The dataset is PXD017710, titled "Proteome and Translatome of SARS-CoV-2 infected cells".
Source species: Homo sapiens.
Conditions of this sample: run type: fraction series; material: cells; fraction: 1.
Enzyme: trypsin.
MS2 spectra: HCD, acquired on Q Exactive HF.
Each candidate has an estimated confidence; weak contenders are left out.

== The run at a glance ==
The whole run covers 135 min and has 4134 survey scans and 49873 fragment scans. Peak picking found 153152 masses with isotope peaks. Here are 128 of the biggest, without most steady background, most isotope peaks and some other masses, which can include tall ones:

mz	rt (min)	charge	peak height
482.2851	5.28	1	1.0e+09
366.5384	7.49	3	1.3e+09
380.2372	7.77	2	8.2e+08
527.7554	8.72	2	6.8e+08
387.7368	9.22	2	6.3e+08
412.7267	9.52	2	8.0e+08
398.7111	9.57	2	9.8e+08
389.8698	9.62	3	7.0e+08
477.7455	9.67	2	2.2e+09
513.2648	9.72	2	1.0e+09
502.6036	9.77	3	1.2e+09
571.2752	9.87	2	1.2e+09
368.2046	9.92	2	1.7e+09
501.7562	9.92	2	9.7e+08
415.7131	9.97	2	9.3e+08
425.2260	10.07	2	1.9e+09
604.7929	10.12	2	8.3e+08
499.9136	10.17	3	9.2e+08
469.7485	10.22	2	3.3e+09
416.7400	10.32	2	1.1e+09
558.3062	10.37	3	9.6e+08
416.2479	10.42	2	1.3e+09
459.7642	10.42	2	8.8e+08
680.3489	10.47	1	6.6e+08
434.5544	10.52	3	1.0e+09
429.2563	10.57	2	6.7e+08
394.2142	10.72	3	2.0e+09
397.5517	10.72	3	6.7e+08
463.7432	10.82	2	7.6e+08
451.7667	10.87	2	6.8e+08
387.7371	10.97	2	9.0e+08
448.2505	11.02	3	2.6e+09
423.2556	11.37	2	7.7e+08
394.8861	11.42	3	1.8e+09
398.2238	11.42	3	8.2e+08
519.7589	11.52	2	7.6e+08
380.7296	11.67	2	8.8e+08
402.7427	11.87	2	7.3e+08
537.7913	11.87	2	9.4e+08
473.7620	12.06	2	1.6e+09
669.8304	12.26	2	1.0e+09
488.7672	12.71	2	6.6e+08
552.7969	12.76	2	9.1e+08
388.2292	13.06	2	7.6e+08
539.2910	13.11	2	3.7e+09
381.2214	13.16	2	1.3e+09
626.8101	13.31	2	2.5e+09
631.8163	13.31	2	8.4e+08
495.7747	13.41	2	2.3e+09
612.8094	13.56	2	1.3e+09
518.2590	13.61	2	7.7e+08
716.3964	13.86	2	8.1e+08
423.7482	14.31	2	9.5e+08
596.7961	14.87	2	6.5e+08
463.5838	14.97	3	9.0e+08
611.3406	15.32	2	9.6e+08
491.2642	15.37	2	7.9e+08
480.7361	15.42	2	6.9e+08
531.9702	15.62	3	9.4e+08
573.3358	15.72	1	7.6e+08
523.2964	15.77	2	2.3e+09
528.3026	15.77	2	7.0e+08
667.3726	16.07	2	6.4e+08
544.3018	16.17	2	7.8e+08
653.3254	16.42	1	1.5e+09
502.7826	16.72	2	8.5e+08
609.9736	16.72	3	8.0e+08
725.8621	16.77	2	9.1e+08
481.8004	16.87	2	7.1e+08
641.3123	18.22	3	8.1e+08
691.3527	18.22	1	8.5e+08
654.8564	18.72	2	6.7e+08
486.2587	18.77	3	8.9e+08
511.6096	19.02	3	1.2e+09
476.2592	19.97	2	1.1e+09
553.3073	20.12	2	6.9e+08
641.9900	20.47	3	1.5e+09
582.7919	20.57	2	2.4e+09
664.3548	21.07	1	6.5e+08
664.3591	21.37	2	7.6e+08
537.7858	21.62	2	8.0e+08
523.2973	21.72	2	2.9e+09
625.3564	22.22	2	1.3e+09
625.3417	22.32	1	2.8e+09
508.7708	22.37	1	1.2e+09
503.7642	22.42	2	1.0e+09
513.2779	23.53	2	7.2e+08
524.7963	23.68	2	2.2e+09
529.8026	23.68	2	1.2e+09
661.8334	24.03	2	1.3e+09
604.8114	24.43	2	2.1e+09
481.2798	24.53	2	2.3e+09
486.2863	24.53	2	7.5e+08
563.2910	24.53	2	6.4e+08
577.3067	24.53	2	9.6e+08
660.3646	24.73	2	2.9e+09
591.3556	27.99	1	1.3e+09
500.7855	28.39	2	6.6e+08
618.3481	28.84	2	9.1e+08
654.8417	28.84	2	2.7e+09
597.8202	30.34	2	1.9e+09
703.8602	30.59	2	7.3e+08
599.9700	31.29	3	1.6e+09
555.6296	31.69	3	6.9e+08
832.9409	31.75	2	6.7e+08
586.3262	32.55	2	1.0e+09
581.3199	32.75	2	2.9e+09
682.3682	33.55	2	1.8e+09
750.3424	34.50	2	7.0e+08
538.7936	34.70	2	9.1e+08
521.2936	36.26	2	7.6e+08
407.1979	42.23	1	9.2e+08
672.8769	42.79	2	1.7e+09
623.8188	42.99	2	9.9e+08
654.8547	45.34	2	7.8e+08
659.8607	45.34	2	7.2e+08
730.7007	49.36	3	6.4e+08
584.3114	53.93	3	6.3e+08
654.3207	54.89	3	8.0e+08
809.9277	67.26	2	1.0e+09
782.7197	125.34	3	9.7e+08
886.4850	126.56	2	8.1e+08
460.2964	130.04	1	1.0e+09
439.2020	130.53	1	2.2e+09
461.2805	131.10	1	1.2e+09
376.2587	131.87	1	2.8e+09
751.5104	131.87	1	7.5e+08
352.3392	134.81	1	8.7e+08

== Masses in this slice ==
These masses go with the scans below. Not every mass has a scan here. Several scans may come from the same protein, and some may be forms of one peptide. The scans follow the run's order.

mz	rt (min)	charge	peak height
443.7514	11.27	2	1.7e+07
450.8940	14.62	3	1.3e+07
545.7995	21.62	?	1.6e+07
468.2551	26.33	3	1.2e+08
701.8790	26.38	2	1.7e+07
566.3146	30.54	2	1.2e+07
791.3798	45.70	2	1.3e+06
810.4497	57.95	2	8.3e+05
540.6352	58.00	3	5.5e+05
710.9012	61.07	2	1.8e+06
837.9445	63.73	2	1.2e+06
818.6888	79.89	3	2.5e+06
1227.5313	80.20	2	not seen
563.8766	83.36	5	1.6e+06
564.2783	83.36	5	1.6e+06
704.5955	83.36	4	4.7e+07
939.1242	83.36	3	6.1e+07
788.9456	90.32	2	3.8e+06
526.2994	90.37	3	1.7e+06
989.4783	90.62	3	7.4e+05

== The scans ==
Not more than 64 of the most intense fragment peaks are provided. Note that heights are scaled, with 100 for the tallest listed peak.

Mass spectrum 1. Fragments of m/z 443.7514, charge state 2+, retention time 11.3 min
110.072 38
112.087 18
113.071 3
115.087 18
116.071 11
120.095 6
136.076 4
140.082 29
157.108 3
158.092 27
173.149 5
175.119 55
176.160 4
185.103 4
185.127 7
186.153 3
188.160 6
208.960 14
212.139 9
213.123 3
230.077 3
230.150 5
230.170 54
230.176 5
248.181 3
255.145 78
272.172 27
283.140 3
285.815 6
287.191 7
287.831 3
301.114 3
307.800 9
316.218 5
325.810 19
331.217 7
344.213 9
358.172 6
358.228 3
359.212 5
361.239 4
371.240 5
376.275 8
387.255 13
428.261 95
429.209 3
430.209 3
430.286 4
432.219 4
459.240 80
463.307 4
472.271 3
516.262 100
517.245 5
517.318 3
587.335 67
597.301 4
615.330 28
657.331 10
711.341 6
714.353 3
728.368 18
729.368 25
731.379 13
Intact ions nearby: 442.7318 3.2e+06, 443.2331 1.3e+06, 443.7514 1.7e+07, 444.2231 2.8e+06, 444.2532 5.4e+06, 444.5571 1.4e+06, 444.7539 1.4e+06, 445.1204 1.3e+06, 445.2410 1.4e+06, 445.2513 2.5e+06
Ranked matches:
  (tmt)-GGDGVPR (prob. 0.99)
Explained peaks:
110.072 38 ?
112.087 18 imm. R-NH3
113.071 3 ?
115.087 18 ?
116.071 11 ?
120.095 6 ?
136.076 4 ?
140.082 29 ?
157.108 3 y1-H2O
158.092 27 y1-NH3
173.149 5 ?
175.119 55 y1
176.160 4 ?
185.103 4 ?
185.127 7 ?
186.153 3 ?
188.160 6 ?
208.960 14 ?
212.139 9 ?
213.123 3 ?
230.077 3 GDG internal
230.150 5 ?
230.170 54 whole tag
230.176 5 ?
248.181 3 ?
255.145 78 y2-NH3
272.172 27 y2
283.140 3 ?
285.815 6 ?
287.191 7 b1
287.831 3 ?
301.114 3 ?
307.800 9 ?
316.218 5 a2
325.810 19 ?
331.217 7 ?
344.213 9 b2
358.172 6 ?
358.228 3 ?
359.212 5 ?
361.239 4 ?
371.240 5 y3
376.275 8 ?
387.255 13 ?
428.261 95 y4
429.209 3 ?
430.209 3 ?
430.286 4 ?
432.219 4 ?
459.240 80 b3
463.307 4 ?
472.271 3 ?
516.262 100 b4
517.245 5 ?
517.318 3 ?
587.335 67 a5
597.301 4 ?
615.330 28 b5
657.331 10 ?
711.341 6 ?
714.353 3 ?
728.368 18 ?
729.368 25 ?
731.379 13 ?

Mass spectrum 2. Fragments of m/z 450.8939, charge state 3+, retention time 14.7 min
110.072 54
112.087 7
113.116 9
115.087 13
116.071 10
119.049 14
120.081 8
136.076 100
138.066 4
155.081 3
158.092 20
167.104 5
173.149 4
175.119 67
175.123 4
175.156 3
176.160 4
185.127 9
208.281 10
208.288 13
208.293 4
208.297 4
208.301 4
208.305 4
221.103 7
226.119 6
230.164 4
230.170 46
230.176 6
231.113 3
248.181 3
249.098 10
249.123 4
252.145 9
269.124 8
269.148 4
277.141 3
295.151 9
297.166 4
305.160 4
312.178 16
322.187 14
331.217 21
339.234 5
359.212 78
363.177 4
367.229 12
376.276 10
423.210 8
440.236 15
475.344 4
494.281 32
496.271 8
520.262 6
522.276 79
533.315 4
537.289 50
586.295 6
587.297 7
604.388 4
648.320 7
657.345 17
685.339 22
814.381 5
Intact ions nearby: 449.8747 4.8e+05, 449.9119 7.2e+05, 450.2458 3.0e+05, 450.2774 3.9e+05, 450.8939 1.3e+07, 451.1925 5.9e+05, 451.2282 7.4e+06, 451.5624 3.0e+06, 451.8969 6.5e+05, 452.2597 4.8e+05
Ranked matches:
  (tmt)-EYYEPQHR (prob. 0.99)
Explained peaks:
110.072 54 imm. H
112.087 7 imm. R-NH3
113.116 9 ?
115.087 13 ?
116.071 10 ?
119.049 14 ?
120.081 8 ?
136.076 100 imm. Y
138.066 4 ?
155.081 3 ?
158.092 20 y1-NH3
167.104 5 ?
173.149 4 ?
175.119 67 y1
175.123 4 ?
175.156 3 ?
176.160 4 ?
185.127 9 ?
208.281 10 ?
208.288 13 ?
208.293 4 ?
208.297 4 ?
208.301 4 ?
208.305 4 ?
221.103 7 ?
226.119 6 PQ internal
230.164 4 ?
230.170 46 whole tag
230.176 6 ?
231.113 3 ?
248.181 3 ?
249.098 10 ?
249.123 4 ?
252.145 9 ?
269.124 8 ?
269.148 4 y4++
277.141 3 ?
295.151 9 y2-NH3
297.166 4 ?
305.160 4 ?
312.178 16 y2
322.187 14 ?
331.217 21 a1
339.234 5 ?
359.212 78 b1
363.177 4 PQH internal
367.229 12 ?
376.276 10 ?
423.210 8 y3-NH3
440.236 15 y3
475.344 4 ?
494.281 32 a2
496.271 8 ?
520.262 6 y4-NH3
522.276 79 b2
533.315 4 ?
537.289 50 y4
586.295 6 ?
587.297 7 ?
604.388 4 ?
648.320 7 y5-H2O
657.345 17 a3
685.339 22 b3
814.381 5 b4

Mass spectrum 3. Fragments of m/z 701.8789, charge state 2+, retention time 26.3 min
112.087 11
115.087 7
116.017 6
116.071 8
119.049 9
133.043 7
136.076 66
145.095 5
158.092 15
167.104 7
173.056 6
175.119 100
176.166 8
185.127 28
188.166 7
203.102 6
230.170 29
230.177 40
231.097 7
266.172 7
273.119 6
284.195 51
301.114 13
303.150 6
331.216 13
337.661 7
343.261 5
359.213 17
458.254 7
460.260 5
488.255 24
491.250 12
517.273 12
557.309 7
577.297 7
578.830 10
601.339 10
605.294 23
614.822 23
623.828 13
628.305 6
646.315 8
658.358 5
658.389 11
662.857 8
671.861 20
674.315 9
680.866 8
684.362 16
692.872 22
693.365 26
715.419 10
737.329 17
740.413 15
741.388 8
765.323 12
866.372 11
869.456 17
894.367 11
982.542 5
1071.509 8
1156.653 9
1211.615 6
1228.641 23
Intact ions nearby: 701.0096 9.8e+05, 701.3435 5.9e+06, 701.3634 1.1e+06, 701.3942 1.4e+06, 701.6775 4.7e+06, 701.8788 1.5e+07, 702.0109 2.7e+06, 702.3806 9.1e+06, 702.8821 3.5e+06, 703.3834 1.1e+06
Ranked matches:
  (tmt)-EELRELNDR (prob. 0.99)
Explained peaks:
112.087 11 imm. R-NH3
115.087 7 ?
116.017 6 ?
116.071 8 ?
119.049 9 ?
133.043 7 ?
136.076 66 ?
145.095 5 ?
158.092 15 y1-NH3
167.104 7 ?
173.056 6 ?
175.119 100 y1
176.166 8 ?
185.127 28 ?
188.166 7 ?
203.102 6 ?
230.170 29 whole tag
230.177 40 ?
231.097 7 ?
266.172 7 ?
273.119 6 y2-NH3
284.195 51 ?
301.114 13 ?
303.150 6 ?
331.216 13 a1
337.661 7 ?
343.261 5 ?
359.213 17 b1
458.254 7 y7++
460.260 5 a2
488.255 24 b2
491.250 12 ?
517.273 12 y4
557.309 7 b7++
577.297 7 ?
578.830 10 ?
601.339 10 b3
605.294 23 ?
614.822 23 b8++
623.828 13 ?
628.305 6 y5-H2O
646.315 8 y5
658.358 5 ?
658.389 11 ?
662.857 8 ?
671.861 20 ?
674.315 9 ?
680.866 8 ?
684.362 16 ?
692.872 22 precursor-H2O++
693.365 26 precursor-NH3++
715.419 10 ?
737.329 17 ?
740.413 15 b4-NH3
741.388 8 ?
765.323 12 ?
866.372 11 ?
869.456 17 b5-NH3
894.367 11 ?
982.542 5 b6-NH3
1071.509 8 ?
1156.653 9 ?
1211.615 6 b8-NH3
1228.641 23 b8

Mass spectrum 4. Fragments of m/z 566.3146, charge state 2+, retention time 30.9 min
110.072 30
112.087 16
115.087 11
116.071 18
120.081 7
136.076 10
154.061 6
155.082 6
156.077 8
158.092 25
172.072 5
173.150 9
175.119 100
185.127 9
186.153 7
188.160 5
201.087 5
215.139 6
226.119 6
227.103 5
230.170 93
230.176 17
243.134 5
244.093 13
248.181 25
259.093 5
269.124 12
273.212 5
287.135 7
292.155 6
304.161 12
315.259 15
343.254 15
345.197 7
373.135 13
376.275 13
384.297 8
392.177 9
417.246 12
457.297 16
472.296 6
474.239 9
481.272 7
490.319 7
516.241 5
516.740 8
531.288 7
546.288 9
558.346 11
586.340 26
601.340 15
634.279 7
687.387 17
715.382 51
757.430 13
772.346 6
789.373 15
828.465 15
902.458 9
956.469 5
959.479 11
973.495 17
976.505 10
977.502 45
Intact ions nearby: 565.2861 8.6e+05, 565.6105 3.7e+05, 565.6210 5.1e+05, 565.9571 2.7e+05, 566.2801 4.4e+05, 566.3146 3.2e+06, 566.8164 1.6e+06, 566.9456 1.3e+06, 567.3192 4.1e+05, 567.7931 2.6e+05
Ranked matches:
  (tmt)-LNEEIER (prob. 0.85)
  other (prob. 0.15)
Explained peaks:
110.072 30 ?
112.087 16 imm. R-NH3
115.087 11 ?
116.071 18 ?
120.081 7 ?
136.076 10 ?
154.061 6 ?
155.082 6 ?
156.077 8 ?
158.092 25 y1-NH3
172.072 5 ?
173.150 9 ?
175.119 100 y1
185.127 9 ?
186.153 7 ?
188.160 5 ?
201.087 5 ?
215.139 6 ?
226.119 6 ?
227.103 5 ?
230.170 93 whole tag
230.176 17 ?
243.134 5 ?
244.093 13 ?
248.181 25 ?
259.093 5 ?
269.124 12 ?
273.212 5 ?
287.135 7 y2-NH3
292.155 6 ?
304.161 12 y2
315.259 15 a1
343.254 15 b1
345.197 7 ?
373.135 13 NEE internal
376.275 13 ?
384.297 8 ?
392.177 9 ?
417.246 12 y3
457.297 16 b2
472.296 6 ?
474.239 9 ?
481.272 7 ?
490.319 7 ?
516.241 5 ?
516.740 8 ?
531.288 7 ?
546.288 9 y4
558.346 11 a3
586.340 26 b3
601.340 15 ?
634.279 7 ?
687.387 17 a4
715.382 51 b4
757.430 13 ?
772.346 6 y6-NH3
789.373 15 y6
828.465 15 b5
902.458 9 ?
956.469 5 ?
959.479 11 ?
973.495 17 ?
976.505 10 ?
977.502 45 ?

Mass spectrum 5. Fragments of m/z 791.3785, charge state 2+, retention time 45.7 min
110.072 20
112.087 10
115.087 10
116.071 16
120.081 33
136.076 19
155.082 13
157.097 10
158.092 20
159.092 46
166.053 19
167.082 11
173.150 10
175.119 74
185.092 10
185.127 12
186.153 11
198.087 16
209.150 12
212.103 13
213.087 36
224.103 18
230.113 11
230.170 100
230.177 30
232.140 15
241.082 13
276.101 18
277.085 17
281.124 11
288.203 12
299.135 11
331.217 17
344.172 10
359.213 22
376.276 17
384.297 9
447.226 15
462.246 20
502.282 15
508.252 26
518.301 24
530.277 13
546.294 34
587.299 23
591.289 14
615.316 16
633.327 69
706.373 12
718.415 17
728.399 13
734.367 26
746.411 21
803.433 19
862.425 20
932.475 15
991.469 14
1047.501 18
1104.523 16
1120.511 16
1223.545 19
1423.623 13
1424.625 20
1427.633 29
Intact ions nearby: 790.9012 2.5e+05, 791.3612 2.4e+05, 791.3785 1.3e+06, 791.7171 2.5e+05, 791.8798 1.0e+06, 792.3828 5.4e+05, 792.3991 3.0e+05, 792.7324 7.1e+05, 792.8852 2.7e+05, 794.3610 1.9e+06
Ranked matches:
  (tmt)-EGNGFQEETWR (prob. 0.99)
Explained peaks:
110.072 20 ?
112.087 10 imm. R-NH3
115.087 10 ?
116.071 16 ?
120.081 33 imm. F
136.076 19 ?
155.082 13 ?
157.097 10 ?
158.092 20 y1-NH3
159.092 46 imm. W
166.053 19 ?
167.082 11 ?
173.150 10 ?
175.119 74 y1
185.092 10 ?
185.127 12 ?
186.153 11 ?
198.087 16 ?
209.150 12 ?
212.103 13 ?
213.087 36 ?
224.103 18 ?
230.113 11 ?
230.170 100 whole tag
230.177 30 ?
232.140 15 ?
241.082 13 ?
276.101 18 ?
277.085 17 ?
281.124 11 ?
288.203 12 ?
299.135 11 ?
331.217 17 a1
344.172 10 y2-NH3
359.213 22 b1
376.276 17 ?
384.297 9 ?
447.226 15 ?
462.246 20 y3
502.282 15 a3
508.252 26 ?
518.301 24 ?
530.277 13 b3
546.294 34 ?
587.299 23 b4
591.289 14 y4
615.316 16 ?
633.327 69 ?
706.373 12 a5
718.415 17 ?
728.399 13 ?
734.367 26 b5
746.411 21 ?
803.433 19 ?
862.425 20 b6
932.475 15 ?
991.469 14 b7
1047.501 18 ?
1104.523 16 ?
1120.511 16 b8
1223.545 19 y10
1423.623 13 ?
1424.625 20 ?
1427.633 29 ?

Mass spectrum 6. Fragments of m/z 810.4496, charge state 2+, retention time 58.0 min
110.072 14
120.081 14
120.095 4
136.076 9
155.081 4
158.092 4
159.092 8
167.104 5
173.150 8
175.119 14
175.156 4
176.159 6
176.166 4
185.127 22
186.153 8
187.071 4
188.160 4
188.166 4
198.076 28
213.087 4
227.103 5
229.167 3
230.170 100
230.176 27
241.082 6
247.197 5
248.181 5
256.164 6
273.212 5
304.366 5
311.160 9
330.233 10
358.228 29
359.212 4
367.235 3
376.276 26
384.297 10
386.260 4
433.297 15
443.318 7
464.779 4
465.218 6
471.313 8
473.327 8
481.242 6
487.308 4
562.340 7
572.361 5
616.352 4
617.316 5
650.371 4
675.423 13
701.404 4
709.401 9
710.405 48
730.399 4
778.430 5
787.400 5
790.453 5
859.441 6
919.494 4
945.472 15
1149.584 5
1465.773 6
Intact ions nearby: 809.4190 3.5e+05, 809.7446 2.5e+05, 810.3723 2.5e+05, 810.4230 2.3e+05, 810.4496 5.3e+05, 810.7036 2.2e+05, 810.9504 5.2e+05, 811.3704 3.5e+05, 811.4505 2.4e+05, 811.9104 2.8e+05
Ranked matches:
  (tmt)-QITEEDLEGK(tmt) (prob. 0.99)
Explained peaks:
110.072 14 ?
120.081 14 ?
120.095 4 ?
136.076 9 ?
155.081 4 ?
158.092 4 ?
159.092 8 ?
167.104 5 ?
173.150 8 ?
175.119 14 ?
175.156 4 ?
176.159 6 ?
176.166 4 ?
185.127 22 ?
186.153 8 ?
187.071 4 ?
188.160 4 ?
188.166 4 ?
198.076 28 ?
213.087 4 ?
227.103 5 ?
229.167 3 ?
230.170 100 whole tag
230.176 27 ?
241.082 6 ?
247.197 5 ?
248.181 5 ?
256.164 6 ?
273.212 5 ?
304.366 5 ?
311.160 9 ?
330.233 10 a1
358.228 29 b1
359.212 4 ?
367.235 3 ?
376.276 26 y1
384.297 10 ?
386.260 4 ?
433.297 15 y2
443.318 7 a2
464.779 4 ?
465.218 6 ?
471.313 8 b2
473.327 8 ?
481.242 6 ?
487.308 4 ?
562.340 7 y3
572.361 5 b3
616.352 4 ?
617.316 5 ?
650.371 4 ?
675.423 13 y4
701.404 4 b4
709.401 9 ?
710.405 48 ?
730.399 4 ?
778.430 5 ?
787.400 5 ?
790.453 5 y5
859.441 6 ?
919.494 4 y6
945.472 15 b6
1149.584 5 y8
1465.773 6 ?

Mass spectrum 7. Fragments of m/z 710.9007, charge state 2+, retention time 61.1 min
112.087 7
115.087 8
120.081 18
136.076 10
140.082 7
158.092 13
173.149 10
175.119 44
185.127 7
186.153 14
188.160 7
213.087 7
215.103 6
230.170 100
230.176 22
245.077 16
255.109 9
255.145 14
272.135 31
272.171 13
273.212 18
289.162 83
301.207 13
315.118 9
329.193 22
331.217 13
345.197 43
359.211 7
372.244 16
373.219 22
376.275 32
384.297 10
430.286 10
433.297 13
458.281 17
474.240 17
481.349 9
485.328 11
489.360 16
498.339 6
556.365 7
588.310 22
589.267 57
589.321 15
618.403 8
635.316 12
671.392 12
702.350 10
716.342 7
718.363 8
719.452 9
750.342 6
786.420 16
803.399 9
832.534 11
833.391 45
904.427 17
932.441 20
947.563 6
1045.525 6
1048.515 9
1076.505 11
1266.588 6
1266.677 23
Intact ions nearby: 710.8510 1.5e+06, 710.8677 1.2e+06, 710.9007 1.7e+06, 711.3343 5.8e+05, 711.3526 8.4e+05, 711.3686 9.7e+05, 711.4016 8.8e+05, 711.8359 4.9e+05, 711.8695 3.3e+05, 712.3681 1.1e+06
Ranked matches:
  (tmt)-EDDITELK(tmt) (prob. 0.99)
Explained peaks:
112.087 7 ?
115.087 8 ?
120.081 18 ?
136.076 10 ?
140.082 7 ?
158.092 13 ?
173.149 10 ?
175.119 44 ?
185.127 7 ?
186.153 14 ?
188.160 7 ?
213.087 7 ?
215.103 6 ?
230.170 100 whole tag
230.176 22 ?
245.077 16 ?
255.109 9 ?
255.145 14 ?
272.135 31 ?
272.171 13 ?
273.212 18 ?
289.162 83 ?
301.207 13 ?
315.118 9 ?
329.193 22 ?
331.217 13 a1
345.197 43 ?
359.211 7 b1
372.244 16 ?
373.219 22 ?
376.275 32 y1
384.297 10 ?
430.286 10 ?
433.297 13 ?
458.281 17 ?
474.240 17 b2
481.349 9 ?
485.328 11 ?
489.360 16 y2
498.339 6 ?
556.365 7 ?
588.310 22 ?
589.267 57 b3
589.321 15 ?
618.403 8 y3
635.316 12 ?
671.392 12 ?
702.350 10 b4
716.342 7 ?
718.363 8 ?
719.452 9 y4
750.342 6 ?
786.420 16 ?
803.399 9 b5
832.534 11 y5
833.391 45 ?
904.427 17 ?
932.441 20 b6
947.563 6 y6
1045.525 6 b7
1048.515 9 ?
1076.505 11 ?
1266.588 6 ?
1266.677 23 ?
Further peaks fit a co-eluting peptide: (tmt)-AALADDFDTPR, 2+, precursor 710.87. Ions: 175.119 (y1), 272.171 (y2), 372.244 (b2), 373.219 (y3), 485.328 (b3), 556.365 (b4), 635.316 (y5), 671.392 (b5), 750.342 (y6), 786.420 (b6), 1048.515 (b8)

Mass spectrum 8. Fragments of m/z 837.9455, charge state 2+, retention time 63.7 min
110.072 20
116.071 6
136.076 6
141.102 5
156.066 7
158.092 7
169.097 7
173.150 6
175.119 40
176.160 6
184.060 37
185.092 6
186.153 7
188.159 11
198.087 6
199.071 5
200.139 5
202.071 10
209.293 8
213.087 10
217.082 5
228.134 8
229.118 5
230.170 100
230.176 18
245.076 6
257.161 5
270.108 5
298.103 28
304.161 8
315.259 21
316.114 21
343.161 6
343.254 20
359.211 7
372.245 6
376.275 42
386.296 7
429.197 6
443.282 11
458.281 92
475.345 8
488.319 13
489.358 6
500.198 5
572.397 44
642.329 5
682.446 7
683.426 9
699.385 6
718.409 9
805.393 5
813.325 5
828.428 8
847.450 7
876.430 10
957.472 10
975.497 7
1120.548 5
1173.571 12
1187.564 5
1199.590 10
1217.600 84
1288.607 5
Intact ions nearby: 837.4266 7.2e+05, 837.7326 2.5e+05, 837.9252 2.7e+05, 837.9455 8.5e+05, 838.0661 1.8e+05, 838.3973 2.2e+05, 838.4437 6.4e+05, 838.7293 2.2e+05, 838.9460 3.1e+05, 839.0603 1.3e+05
Ranked matches:
  (tmt)-LDPGSEETQ(deam)TLVR (prob. 0.98)
Explained peaks:
110.072 20 ?
116.071 6 ?
136.076 6 ?
141.102 5 ?
156.066 7 ?
158.092 7 y1-NH3
169.097 7 ?
173.150 6 ?
175.119 40 y1
176.160 6 ?
184.060 37 ?
185.092 6 ?
186.153 7 ?
188.159 11 ?
198.087 6 ?
199.071 5 ?
200.139 5 ?
202.071 10 ?
209.293 8 ?
213.087 10 ?
217.082 5 ?
228.134 8 ?
229.118 5 ?
230.170 100 whole tag
230.176 18 ?
245.076 6 ?
257.161 5 y2-NH3
270.108 5 DPG internal
298.103 28 ?
304.161 8 ?
315.259 21 a1
316.114 21 ?
343.161 6 ?
343.254 20 b1
359.211 7 ?
372.245 6 ?
376.275 42 ?
386.296 7 ?
429.197 6 ?
443.282 11 ?
458.281 92 b2
475.345 8 ?
488.319 13 y4
489.358 6 ?
500.198 5 PGSEE internal
572.397 44 ?
642.329 5 ?
682.446 7 ?
683.426 9 ?
699.385 6 b5
718.409 9 y6
805.393 5 ?
813.325 5 ?
828.428 8 b6
847.450 7 y7
876.430 10 ?
957.472 10 b7
975.497 7 ?
1120.548 5 y10
1173.571 12 ?
1187.564 5 b9
1199.590 10 y11-H2O
1217.600 84 y11
1288.607 5 b10

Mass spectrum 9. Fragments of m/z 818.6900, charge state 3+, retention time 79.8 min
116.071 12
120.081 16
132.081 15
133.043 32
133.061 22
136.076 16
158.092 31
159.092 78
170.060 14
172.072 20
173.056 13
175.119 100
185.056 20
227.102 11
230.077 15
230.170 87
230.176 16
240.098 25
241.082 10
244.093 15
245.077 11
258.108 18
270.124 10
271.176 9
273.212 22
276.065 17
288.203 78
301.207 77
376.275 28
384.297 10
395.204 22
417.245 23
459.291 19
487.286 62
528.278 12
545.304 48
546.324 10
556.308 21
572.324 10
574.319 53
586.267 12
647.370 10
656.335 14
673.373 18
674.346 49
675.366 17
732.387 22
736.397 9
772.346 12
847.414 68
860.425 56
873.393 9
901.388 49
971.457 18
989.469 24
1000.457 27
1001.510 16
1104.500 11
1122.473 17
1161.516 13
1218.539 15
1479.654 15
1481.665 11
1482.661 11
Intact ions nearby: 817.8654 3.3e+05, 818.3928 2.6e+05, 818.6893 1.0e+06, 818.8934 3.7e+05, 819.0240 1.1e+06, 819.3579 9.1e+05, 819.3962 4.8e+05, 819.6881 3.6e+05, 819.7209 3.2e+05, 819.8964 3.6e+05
Ranked matches:
  (tmt)-AWSTGDC(cam)DNGGDEWEQEIR (prob. 0.99)
Explained peaks:
116.071 12 ?
120.081 16 ?
132.081 15 ?
133.043 32 imm. C(cam)
133.061 22 ?
136.076 16 ?
158.092 31 y1-NH3
159.092 78 imm. W
170.060 14 ?
172.072 20 NG internal
173.056 13 GD internal
175.119 100 y1
185.056 20 ?
227.102 11 ?
230.077 15 DN internal
230.170 87 whole tag
230.176 16 ?
240.098 25 EQ-H2O internal
241.082 10 ?
244.093 15 ?
245.077 11 DE internal
258.108 18 EQ internal
270.124 10 ?
271.176 9 y2-NH3
273.212 22 a1
276.065 17 DC(cam) internal
288.203 78 y2
301.207 77 b1
376.275 28 ?
384.297 10 ?
395.204 22 ?
417.245 23 y3
459.291 19 a2
487.286 62 b2
528.278 12 y4-NH3
545.304 48 y4
546.324 10 a3
556.308 21 b3-H2O
572.324 10 ?
574.319 53 b3
586.267 12 ?
647.370 10 a4
656.335 14 y5-H2O
673.373 18 ?
674.346 49 y5
675.366 17 b4
732.387 22 b5
736.397 9 ?
772.346 12 ?
847.414 68 b6
860.425 56 y6
873.393 9 ?
901.388 49 ?
971.457 18 y7-H2O
989.469 24 y7
1000.457 27 ?
1001.510 16 ?
1104.500 11 y8
1122.473 17 b8
1161.516 13 y9
1218.539 15 y10
1479.654 15 ?
1481.665 11 ?
1482.661 11 ?

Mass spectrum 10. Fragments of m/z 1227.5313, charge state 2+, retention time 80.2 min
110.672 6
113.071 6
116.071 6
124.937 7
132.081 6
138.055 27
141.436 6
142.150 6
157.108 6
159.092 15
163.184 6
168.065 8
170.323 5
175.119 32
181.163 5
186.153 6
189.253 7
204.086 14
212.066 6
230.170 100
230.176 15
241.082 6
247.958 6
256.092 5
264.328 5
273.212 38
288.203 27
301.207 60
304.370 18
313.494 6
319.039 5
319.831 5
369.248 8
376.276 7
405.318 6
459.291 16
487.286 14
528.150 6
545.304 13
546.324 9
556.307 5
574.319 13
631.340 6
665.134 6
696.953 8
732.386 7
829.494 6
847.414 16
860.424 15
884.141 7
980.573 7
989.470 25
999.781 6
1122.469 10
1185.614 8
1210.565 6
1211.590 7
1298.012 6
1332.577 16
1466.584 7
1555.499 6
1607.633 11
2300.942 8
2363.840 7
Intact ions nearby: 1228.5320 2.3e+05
Same neutral mass as scan 9, at another charge and at about the same time. The peaks in common include scan 9's b5, b6, b8, y1, y2, y4, y6 and y7.
Ranked matches:
  (tmt)-AWSTGDC(cam)DNGGDEWEQEIR (prob. 0.99)
Explained peaks:
110.672 6 ?
113.071 6 ?
116.071 6 ?
124.937 7 ?
132.081 6 ?
138.055 27 ?
141.436 6 ?
142.150 6 ?
157.108 6 y1-H2O
159.092 15 imm. W
163.184 6 ?
168.065 8 ?
170.323 5 ?
175.119 32 y1
181.163 5 ?
186.153 6 ?
189.253 7 ?
204.086 14 ?
212.066 6 ?
230.170 100 whole tag
230.176 15 ?
241.082 6 ?
247.958 6 ?
256.092 5 ?
264.328 5 ?
273.212 38 a1
288.203 27 y2
301.207 60 b1
304.370 18 ?
313.494 6 ?
319.039 5 ?
319.831 5 ?
369.248 8 ?
376.276 7 ?
405.318 6 ?
459.291 16 a2
487.286 14 b2
528.150 6 ?
545.304 13 y4
546.324 9 a3
556.307 5 b3-H2O
574.319 13 b3
631.340 6 ?
665.134 6 ?
696.953 8 ?
732.386 7 b5
829.494 6 ?
847.414 16 b6
860.424 15 y6
884.141 7 ?
980.573 7 ?
989.470 25 y7
999.781 6 ?
1122.469 10 b8
1185.614 8 ?
1210.565 6 ?
1211.590 7 ?
1298.012 6 ?
1332.577 16 y11
1466.584 7 ?
1555.499 6 ?
1607.633 11 y13
2300.942 8 ?
2363.840 7 ?

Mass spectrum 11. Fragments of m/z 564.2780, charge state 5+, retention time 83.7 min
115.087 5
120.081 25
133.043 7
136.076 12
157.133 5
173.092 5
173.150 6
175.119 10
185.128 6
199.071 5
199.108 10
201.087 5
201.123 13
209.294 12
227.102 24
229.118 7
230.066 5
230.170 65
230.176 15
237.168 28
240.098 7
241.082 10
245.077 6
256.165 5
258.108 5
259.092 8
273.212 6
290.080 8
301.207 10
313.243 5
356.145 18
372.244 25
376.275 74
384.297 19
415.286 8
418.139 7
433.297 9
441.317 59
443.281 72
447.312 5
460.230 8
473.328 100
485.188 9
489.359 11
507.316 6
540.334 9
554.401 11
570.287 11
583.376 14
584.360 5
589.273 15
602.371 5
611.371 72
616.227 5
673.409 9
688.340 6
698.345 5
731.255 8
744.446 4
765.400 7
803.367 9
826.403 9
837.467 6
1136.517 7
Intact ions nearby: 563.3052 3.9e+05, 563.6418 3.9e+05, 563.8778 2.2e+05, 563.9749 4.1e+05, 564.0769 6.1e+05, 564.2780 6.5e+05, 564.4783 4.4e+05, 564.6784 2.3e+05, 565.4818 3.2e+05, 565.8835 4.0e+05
Ranked matches:
  (tmt)-AAAPAPEEEMDEC(cam)EQALAAEPK(tmt) picked at isotope +2 (prob. 0.99)
Explained peaks:
115.087 5 ?
120.081 25 ?
133.043 7 imm. C(cam)
136.076 12 ?
157.133 5 AL-CO internal
173.092 5 AE-CO internal
173.150 6 ?
175.119 10 ?
185.128 6 AL internal
199.071 5 ?
199.108 10 PE-CO internal
201.087 5 AE internal
201.123 13 ?
209.294 12 ?
227.102 24 PE internal
229.118 7 ?
230.066 5 ?
230.170 65 whole tag
230.176 15 ?
237.168 28 y2++
240.098 7 EQ-H2O internal
241.082 10 EE-H2O internal
245.077 6 DE internal
256.165 5 ALA internal
258.108 5 EQ internal
259.092 8 EE internal
273.212 6 a1
290.080 8 EC(cam) internal
301.207 10 b1
313.243 5 ?
356.145 18 PEE internal
372.244 25 b2
376.275 74 y1
384.297 19 ?
415.286 8 a3
418.139 7 C(cam)EQ internal
433.297 9 ?
441.317 59 ?
443.281 72 b3
447.312 5 ?
460.230 8 ?
473.328 100 y2
485.188 9 PEEE internal
489.359 11 ?
507.316 6 ?
540.334 9 b4
554.401 11 ?
570.287 11 ?
583.376 14 a5
584.360 5 y3-H2O
589.273 15 ?
602.371 5 y3
611.371 72 b5
616.227 5 PEEEM internal
673.409 9 y4
688.340 6 ?
698.345 5 ?
731.255 8 PEEEMD internal
744.446 4 y5
765.400 7 ?
803.367 9 ?
826.403 9 ?
837.467 6 b7
1136.517 7 ?

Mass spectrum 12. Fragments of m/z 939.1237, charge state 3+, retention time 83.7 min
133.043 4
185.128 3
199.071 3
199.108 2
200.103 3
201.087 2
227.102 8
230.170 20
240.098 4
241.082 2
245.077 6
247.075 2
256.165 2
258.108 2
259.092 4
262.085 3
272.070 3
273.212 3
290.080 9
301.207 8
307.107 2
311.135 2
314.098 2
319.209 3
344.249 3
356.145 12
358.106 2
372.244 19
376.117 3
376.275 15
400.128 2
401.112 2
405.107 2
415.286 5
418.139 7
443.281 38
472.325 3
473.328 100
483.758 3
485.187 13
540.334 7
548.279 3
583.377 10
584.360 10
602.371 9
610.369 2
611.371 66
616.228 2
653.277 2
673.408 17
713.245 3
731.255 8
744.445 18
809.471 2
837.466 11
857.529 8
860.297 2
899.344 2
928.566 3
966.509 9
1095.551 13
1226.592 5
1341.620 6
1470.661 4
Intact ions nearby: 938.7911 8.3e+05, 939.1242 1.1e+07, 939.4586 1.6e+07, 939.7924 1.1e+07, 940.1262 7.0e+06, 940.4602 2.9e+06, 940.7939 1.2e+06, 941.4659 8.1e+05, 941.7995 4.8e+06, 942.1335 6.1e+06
Ranked matches:
  (tmt)-AAAPAPEEEMDEC(cam)EQALAAEPK(tmt) (prob. 0.99)
Explained peaks:
133.043 4 imm. C(cam)
185.128 3 AL internal
199.071 3 ?
199.108 2 PE-CO internal
200.103 3 QA internal
201.087 2 AE internal
227.102 8 PE internal
230.170 20 whole tag
240.098 4 EQ-H2O internal
241.082 2 EE-H2O internal
245.077 6 DE internal
247.075 2 MD internal
256.165 2 ALA internal
258.108 2 EQ internal
259.092 4 EE internal
262.085 3 EC(cam)-CO internal
272.070 3 EC(cam)-H2O internal
273.212 3 a1
290.080 9 EC(cam) internal
301.207 8 b1
307.107 2 ?
311.135 2 ?
314.098 2 ?
319.209 3 ?
344.249 3 a2
356.145 12 PEE internal
358.106 2 EMD-H2O internal
372.244 19 b2
376.117 3 EMD internal
376.275 15 y1
400.128 2 C(cam)EQ-H2O internal
401.112 2 ?
405.107 2 DEC(cam) internal
415.286 5 a3
418.139 7 C(cam)EQ internal
443.281 38 b3
472.325 3 ?
473.328 100 y2
483.758 3 ?
485.187 13 PEEE internal
540.334 7 b4
548.279 3 ?
583.377 10 a5
584.360 10 y3-H2O
602.371 9 y3
610.369 2 ?
611.371 66 b5
616.228 2 PEEEM internal
653.277 2 PAPEEE internal
673.408 17 y4
713.245 3 ?
731.255 8 PEEEMD internal
744.445 18 y5
809.471 2 a7
837.466 11 b7
857.529 8 y6
860.297 2 ?
899.344 2 ?
928.566 3 y7
966.509 9 b8
1095.551 13 b9
1226.592 5 b10
1341.620 6 b11
1470.661 4 b12

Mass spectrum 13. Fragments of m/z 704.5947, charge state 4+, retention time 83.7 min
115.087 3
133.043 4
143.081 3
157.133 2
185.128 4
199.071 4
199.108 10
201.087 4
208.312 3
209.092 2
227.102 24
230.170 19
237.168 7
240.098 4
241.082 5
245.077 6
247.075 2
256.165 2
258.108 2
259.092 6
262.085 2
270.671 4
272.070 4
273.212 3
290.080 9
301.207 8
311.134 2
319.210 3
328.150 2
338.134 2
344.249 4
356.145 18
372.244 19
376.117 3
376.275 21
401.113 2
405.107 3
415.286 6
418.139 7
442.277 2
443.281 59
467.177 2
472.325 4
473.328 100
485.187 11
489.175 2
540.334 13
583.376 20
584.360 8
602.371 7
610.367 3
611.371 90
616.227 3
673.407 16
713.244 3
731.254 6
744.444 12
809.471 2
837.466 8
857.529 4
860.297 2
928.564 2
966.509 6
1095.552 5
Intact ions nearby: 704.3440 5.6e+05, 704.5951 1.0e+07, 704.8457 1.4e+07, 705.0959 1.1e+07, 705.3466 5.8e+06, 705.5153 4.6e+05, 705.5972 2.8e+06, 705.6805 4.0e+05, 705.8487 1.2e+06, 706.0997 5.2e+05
Same neutral mass as scan 12, in a different charge state and at about the same time. Recurring here: scan 12's b9, y1, y2, y3, y4, y5, y6 and y7.
Ranked matches:
  (tmt)-AAAPAPEEEMDEC(cam)EQALAAEPK(tmt) (prob. 0.99)
Explained peaks:
115.087 3 AA-CO internal
133.043 4 imm. C(cam)
143.081 3 AA internal
157.133 2 AL-CO internal
185.128 4 AL internal
199.071 4 ?
199.108 10 PE-CO internal
201.087 4 AE internal
208.312 3 ?
209.092 2 PE-H2O internal
227.102 24 PE internal
230.170 19 whole tag
237.168 7 y2++
240.098 4 EQ-H2O internal
241.082 5 EE-H2O internal
245.077 6 DE internal
247.075 2 MD internal
256.165 2 ALA internal
258.108 2 EQ internal
259.092 6 EE internal
262.085 2 EC(cam)-CO internal
270.671 4 ?
272.070 4 EC(cam)-H2O internal
273.212 3 a1
290.080 9 EC(cam) internal
301.207 8 b1
311.134 2 ?
319.210 3 ?
328.150 2 ?
338.134 2 PEE-H2O internal
344.249 4 a2
356.145 18 PEE internal
372.244 19 b2
376.117 3 EMD internal
376.275 21 y1
401.113 2 ?
405.107 3 DEC(cam) internal
415.286 6 a3
418.139 7 C(cam)EQ internal
442.277 2 ?
443.281 59 b3
467.177 2 ?
472.325 4 ?
473.328 100 y2
485.187 11 PEEE internal
489.175 2 C(cam)EQA internal
540.334 13 b4
583.376 20 a5
584.360 8 y3-H2O
602.371 7 y3
610.367 3 ?
611.371 90 b5
616.227 3 PEEEM internal
673.407 16 y4
713.244 3 ?
731.254 6 PEEEMD internal
744.444 12 y5
809.471 2 a7
837.466 8 b7
857.529 4 y6
860.297 2 ?
928.564 2 y7
966.509 6 b8
1095.552 5 b9

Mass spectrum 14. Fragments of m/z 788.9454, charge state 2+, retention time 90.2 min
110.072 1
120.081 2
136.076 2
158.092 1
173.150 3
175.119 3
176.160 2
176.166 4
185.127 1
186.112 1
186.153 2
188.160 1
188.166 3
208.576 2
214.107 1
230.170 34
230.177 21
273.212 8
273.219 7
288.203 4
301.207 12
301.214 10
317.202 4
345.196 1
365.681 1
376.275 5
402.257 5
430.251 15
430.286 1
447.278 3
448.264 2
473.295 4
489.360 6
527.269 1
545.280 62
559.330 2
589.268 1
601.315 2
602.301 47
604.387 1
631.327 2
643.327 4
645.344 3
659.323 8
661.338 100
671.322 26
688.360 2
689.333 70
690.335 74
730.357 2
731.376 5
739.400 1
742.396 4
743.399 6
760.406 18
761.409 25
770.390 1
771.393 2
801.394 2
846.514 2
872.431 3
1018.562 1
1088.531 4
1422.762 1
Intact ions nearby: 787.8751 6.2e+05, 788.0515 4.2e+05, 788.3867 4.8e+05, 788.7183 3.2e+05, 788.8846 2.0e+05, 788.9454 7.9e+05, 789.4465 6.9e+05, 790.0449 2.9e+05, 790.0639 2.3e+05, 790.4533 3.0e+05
Ranked matches:
  (tmt)-SLEGDLEDLK(tmt) (prob. 0.90)
Explained peaks:
110.072 1 ?
120.081 2 ?
136.076 2 ?
158.092 1 ?
173.150 3 ?
175.119 3 ?
176.160 2 ?
176.166 4 ?
185.127 1 ?
186.112 1 ?
186.153 2 ?
188.160 1 ?
188.166 3 ?
208.576 2 ?
214.107 1 ?
230.170 34 whole tag
230.177 21 ?
273.212 8 ?
273.219 7 ?
288.203 4 ?
301.207 12 ?
301.214 10 ?
317.202 4 b1
345.196 1 ?
365.681 1 ?
376.275 5 y1
402.257 5 ?
430.251 15 ?
430.286 1 b2
447.278 3 ?
448.264 2 ?
473.295 4 ?
489.360 6 y2
527.269 1 ?
545.280 62 ?
559.330 2 b3
589.268 1 ?
601.315 2 ?
602.301 47 ?
604.387 1 y3
631.327 2 ?
643.327 4 ?
645.344 3 ?
659.323 8 ?
661.338 100 ?
671.322 26 ?
688.360 2 ?
689.333 70 ?
690.335 74 ?
730.357 2 ?
731.376 5 b5
739.400 1 ?
742.396 4 ?
743.399 6 ?
760.406 18 ?
761.409 25 ?
770.390 1 ?
771.393 2 ?
801.394 2 ?
846.514 2 y5
872.431 3 ?
1018.562 1 y7
1088.531 4 b8
1422.762 1 ?

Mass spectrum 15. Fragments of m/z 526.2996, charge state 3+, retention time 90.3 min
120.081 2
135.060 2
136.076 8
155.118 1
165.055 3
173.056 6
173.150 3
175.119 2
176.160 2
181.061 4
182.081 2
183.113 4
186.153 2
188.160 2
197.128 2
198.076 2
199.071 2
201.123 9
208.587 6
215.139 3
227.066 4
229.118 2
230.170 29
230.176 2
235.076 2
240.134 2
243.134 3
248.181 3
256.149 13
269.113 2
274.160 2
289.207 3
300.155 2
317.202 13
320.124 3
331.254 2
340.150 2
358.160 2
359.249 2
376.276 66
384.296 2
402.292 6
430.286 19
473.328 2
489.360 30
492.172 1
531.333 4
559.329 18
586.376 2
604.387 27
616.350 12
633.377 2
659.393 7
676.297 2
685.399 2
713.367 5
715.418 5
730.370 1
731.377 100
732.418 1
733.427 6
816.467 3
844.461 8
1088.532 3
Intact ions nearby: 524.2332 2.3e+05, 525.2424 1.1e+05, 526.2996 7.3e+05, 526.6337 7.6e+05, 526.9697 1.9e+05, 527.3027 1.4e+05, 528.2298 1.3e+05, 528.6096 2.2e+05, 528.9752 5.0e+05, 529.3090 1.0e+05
Same neutral mass as scan 14, in a different charge state and at about the same time. Recurring here: scan 14's b1, b2, b3, b5, b8, y1, y2 and y3.
Ranked matches:
  (tmt)-SLEGDLEDLK(tmt) (prob. 0.99)
Explained peaks:
120.081 2 ?
135.060 2 ?
136.076 8 ?
155.118 1 ?
165.055 3 ?
173.056 6 GD internal
173.150 3 ?
175.119 2 ?
176.160 2 ?
181.061 4 ?
182.081 2 ?
183.113 4 ?
186.153 2 ?
188.160 2 ?
197.128 2 ?
198.076 2 ?
199.071 2 ?
201.123 9 DL-CO internal
208.587 6 ?
215.139 3 LE-CO internal
227.066 4 ?
229.118 2 DL internal
230.170 29 whole tag
230.176 2 ?
235.076 2 ?
240.134 2 ?
243.134 3 LE internal
248.181 3 ?
256.149 13 ?
269.113 2 ?
274.160 2 ?
289.207 3 a1
300.155 2 LEG internal
317.202 13 b1
320.124 3 ?
331.254 2 ?
340.150 2 DLE-H2O internal
358.160 2 DLE internal
359.249 2 y1-NH3
376.276 66 y1
384.296 2 ?
402.292 6 a2
430.286 19 b2
473.328 2 ?
489.360 30 y2
492.172 1 ?
531.333 4 a3
559.329 18 b3
586.376 2 y3-H2O
604.387 27 y3
616.350 12 b4
633.377 2 ?
659.393 7 ?
676.297 2 ?
685.399 2 ?
713.367 5 b5-H2O
715.418 5 y4-H2O
730.370 1 ?
731.377 100 b5
732.418 1 ?
733.427 6 y4
816.467 3 a6
844.461 8 b6
1088.532 3 b8

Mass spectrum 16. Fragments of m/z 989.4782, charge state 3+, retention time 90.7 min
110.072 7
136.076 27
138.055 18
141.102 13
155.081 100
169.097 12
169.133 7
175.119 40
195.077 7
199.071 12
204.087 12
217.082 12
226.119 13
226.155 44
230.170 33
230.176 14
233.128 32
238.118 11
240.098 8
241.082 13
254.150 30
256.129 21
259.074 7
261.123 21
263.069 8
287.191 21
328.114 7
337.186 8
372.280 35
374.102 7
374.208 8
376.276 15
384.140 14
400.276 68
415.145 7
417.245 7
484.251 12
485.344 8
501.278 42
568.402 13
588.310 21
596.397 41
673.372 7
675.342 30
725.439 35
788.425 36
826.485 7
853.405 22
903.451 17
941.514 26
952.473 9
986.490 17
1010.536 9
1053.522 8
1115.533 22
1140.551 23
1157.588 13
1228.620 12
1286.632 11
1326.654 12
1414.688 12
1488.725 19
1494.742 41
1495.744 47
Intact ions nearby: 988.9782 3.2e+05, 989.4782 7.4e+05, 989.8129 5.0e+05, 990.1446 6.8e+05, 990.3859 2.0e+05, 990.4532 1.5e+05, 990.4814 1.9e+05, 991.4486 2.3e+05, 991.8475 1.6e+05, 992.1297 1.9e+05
Ranked matches:
  (tmt)-GIPVETDSEEQPYLEM(ox)DLSSPQTR (prob. 0.99)
Explained peaks:
110.072 7 ?
136.076 27 imm. Y
138.055 18 ?
141.102 13 ?
155.081 100 ?
169.097 12 ?
169.133 7 ?
175.119 40 y1
195.077 7 ?
199.071 12 TD-H2O internal
204.087 12 ?
217.082 12 TD internal
226.119 13 QP internal
226.155 44 ?
230.170 33 whole tag
230.176 14 ?
233.128 32 PY-CO internal
238.118 11 ?
240.098 8 ?
241.082 13 ?
254.150 30 ?
256.129 21 ?
259.074 7 ?
261.123 21 PY internal
263.069 8 M(ox)D internal
287.191 21 b1
328.114 7 ?
337.186 8 ?
372.280 35 a2
374.102 7 ?
374.208 8 PYL internal
376.276 15 ?
384.140 14 ?
400.276 68 b2
415.145 7 ?
417.245 7 ?
484.251 12 y4-NH3
485.344 8 ?
501.278 42 y4
568.402 13 a4
588.310 21 y5
596.397 41 b4
673.372 7 ?
675.342 30 y6
725.439 35 b5
788.425 36 y7
826.485 7 b6
853.405 22 ?
903.451 17 y8
941.514 26 b7
952.473 9 ?
986.490 17 y9-CH4SO
1010.536 9 b8-H2O
1053.522 8 ?
1115.533 22 y10-CH4SO
1140.551 23 ?
1157.588 13 b9
1228.620 12 y11-CH4SO
1286.632 11 b10
1326.654 12 ?
1414.688 12 b11
1488.725 19 y13-CH4SO
1494.742 41 ?
1495.744 47 ?

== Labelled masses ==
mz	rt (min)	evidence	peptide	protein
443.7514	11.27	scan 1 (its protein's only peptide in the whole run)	(tmt)-GGDGVPR	AVL9 (rests on one peptide)
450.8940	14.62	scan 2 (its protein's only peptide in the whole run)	(tmt)-EYYEPQHR	LTBR (rests on one peptide)
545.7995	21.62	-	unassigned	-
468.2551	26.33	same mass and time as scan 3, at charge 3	(tmt)-EELRELNDR	LMNB1 (or a close relative)
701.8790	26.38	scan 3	(tmt)-EELRELNDR	LMNB1 (or a close relative)
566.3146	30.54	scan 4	(tmt)-LNEEIER	-
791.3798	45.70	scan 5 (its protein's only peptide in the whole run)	(tmt)-EGNGFQEETWR	CGAS (rests on one peptide)
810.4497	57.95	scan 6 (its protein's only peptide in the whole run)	(tmt)-QITEEDLEGK(tmt)	SNRNP27 (rests on one peptide)
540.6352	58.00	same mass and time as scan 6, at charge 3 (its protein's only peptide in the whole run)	(tmt)-QITEEDLEGK(tmt)	SNRNP27 (rests on one peptide)
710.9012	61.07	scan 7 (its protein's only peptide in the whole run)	(tmt)-EDDITELK(tmt)	RAP1GDS1 (rests on one peptide)
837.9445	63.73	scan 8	(tmt)-LDPGSEETQ(deam)TLVR	EEF1G
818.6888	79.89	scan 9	(tmt)-AWSTGDC(cam)DNGGDEWEQEIR	CPPED1
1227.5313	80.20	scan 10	(tmt)-AWSTGDC(cam)DNGGDEWEQEIR	CPPED1
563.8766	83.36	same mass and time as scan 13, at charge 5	(tmt)-AAAPAPEEEMDEC(cam)EQALAAEPK(tmt)	EEF1G
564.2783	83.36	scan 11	(tmt)-AAAPAPEEEMDEC(cam)EQALAAEPK(tmt) picked at isotope +2	EEF1G
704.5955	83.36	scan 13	(tmt)-AAAPAPEEEMDEC(cam)EQALAAEPK(tmt)	EEF1G
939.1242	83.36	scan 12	(tmt)-AAAPAPEEEMDEC(cam)EQALAAEPK(tmt)	EEF1G
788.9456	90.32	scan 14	(tmt)-SLEGDLEDLK(tmt)	LMNB1
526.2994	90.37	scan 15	(tmt)-SLEGDLEDLK(tmt)	LMNB1
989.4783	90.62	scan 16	(tmt)-GIPVETDSEEQPYLEM(ox)DLSSPQTR	CASP8

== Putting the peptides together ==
- Scans 3, 14 and 15: 2 peptides of Lamin-B1 (LMNB1, P20700). These scans cover residues 34-42 and 158-167 of its 586 residues. 1 of the peptides could also come from a close relative.
- Scans 8, 11, 12 and 13: 2 peptides of Elongation factor 1-gamma (EEF1G, P26641). These scans cover residues 254-275 and 402-414 of its 437 residues.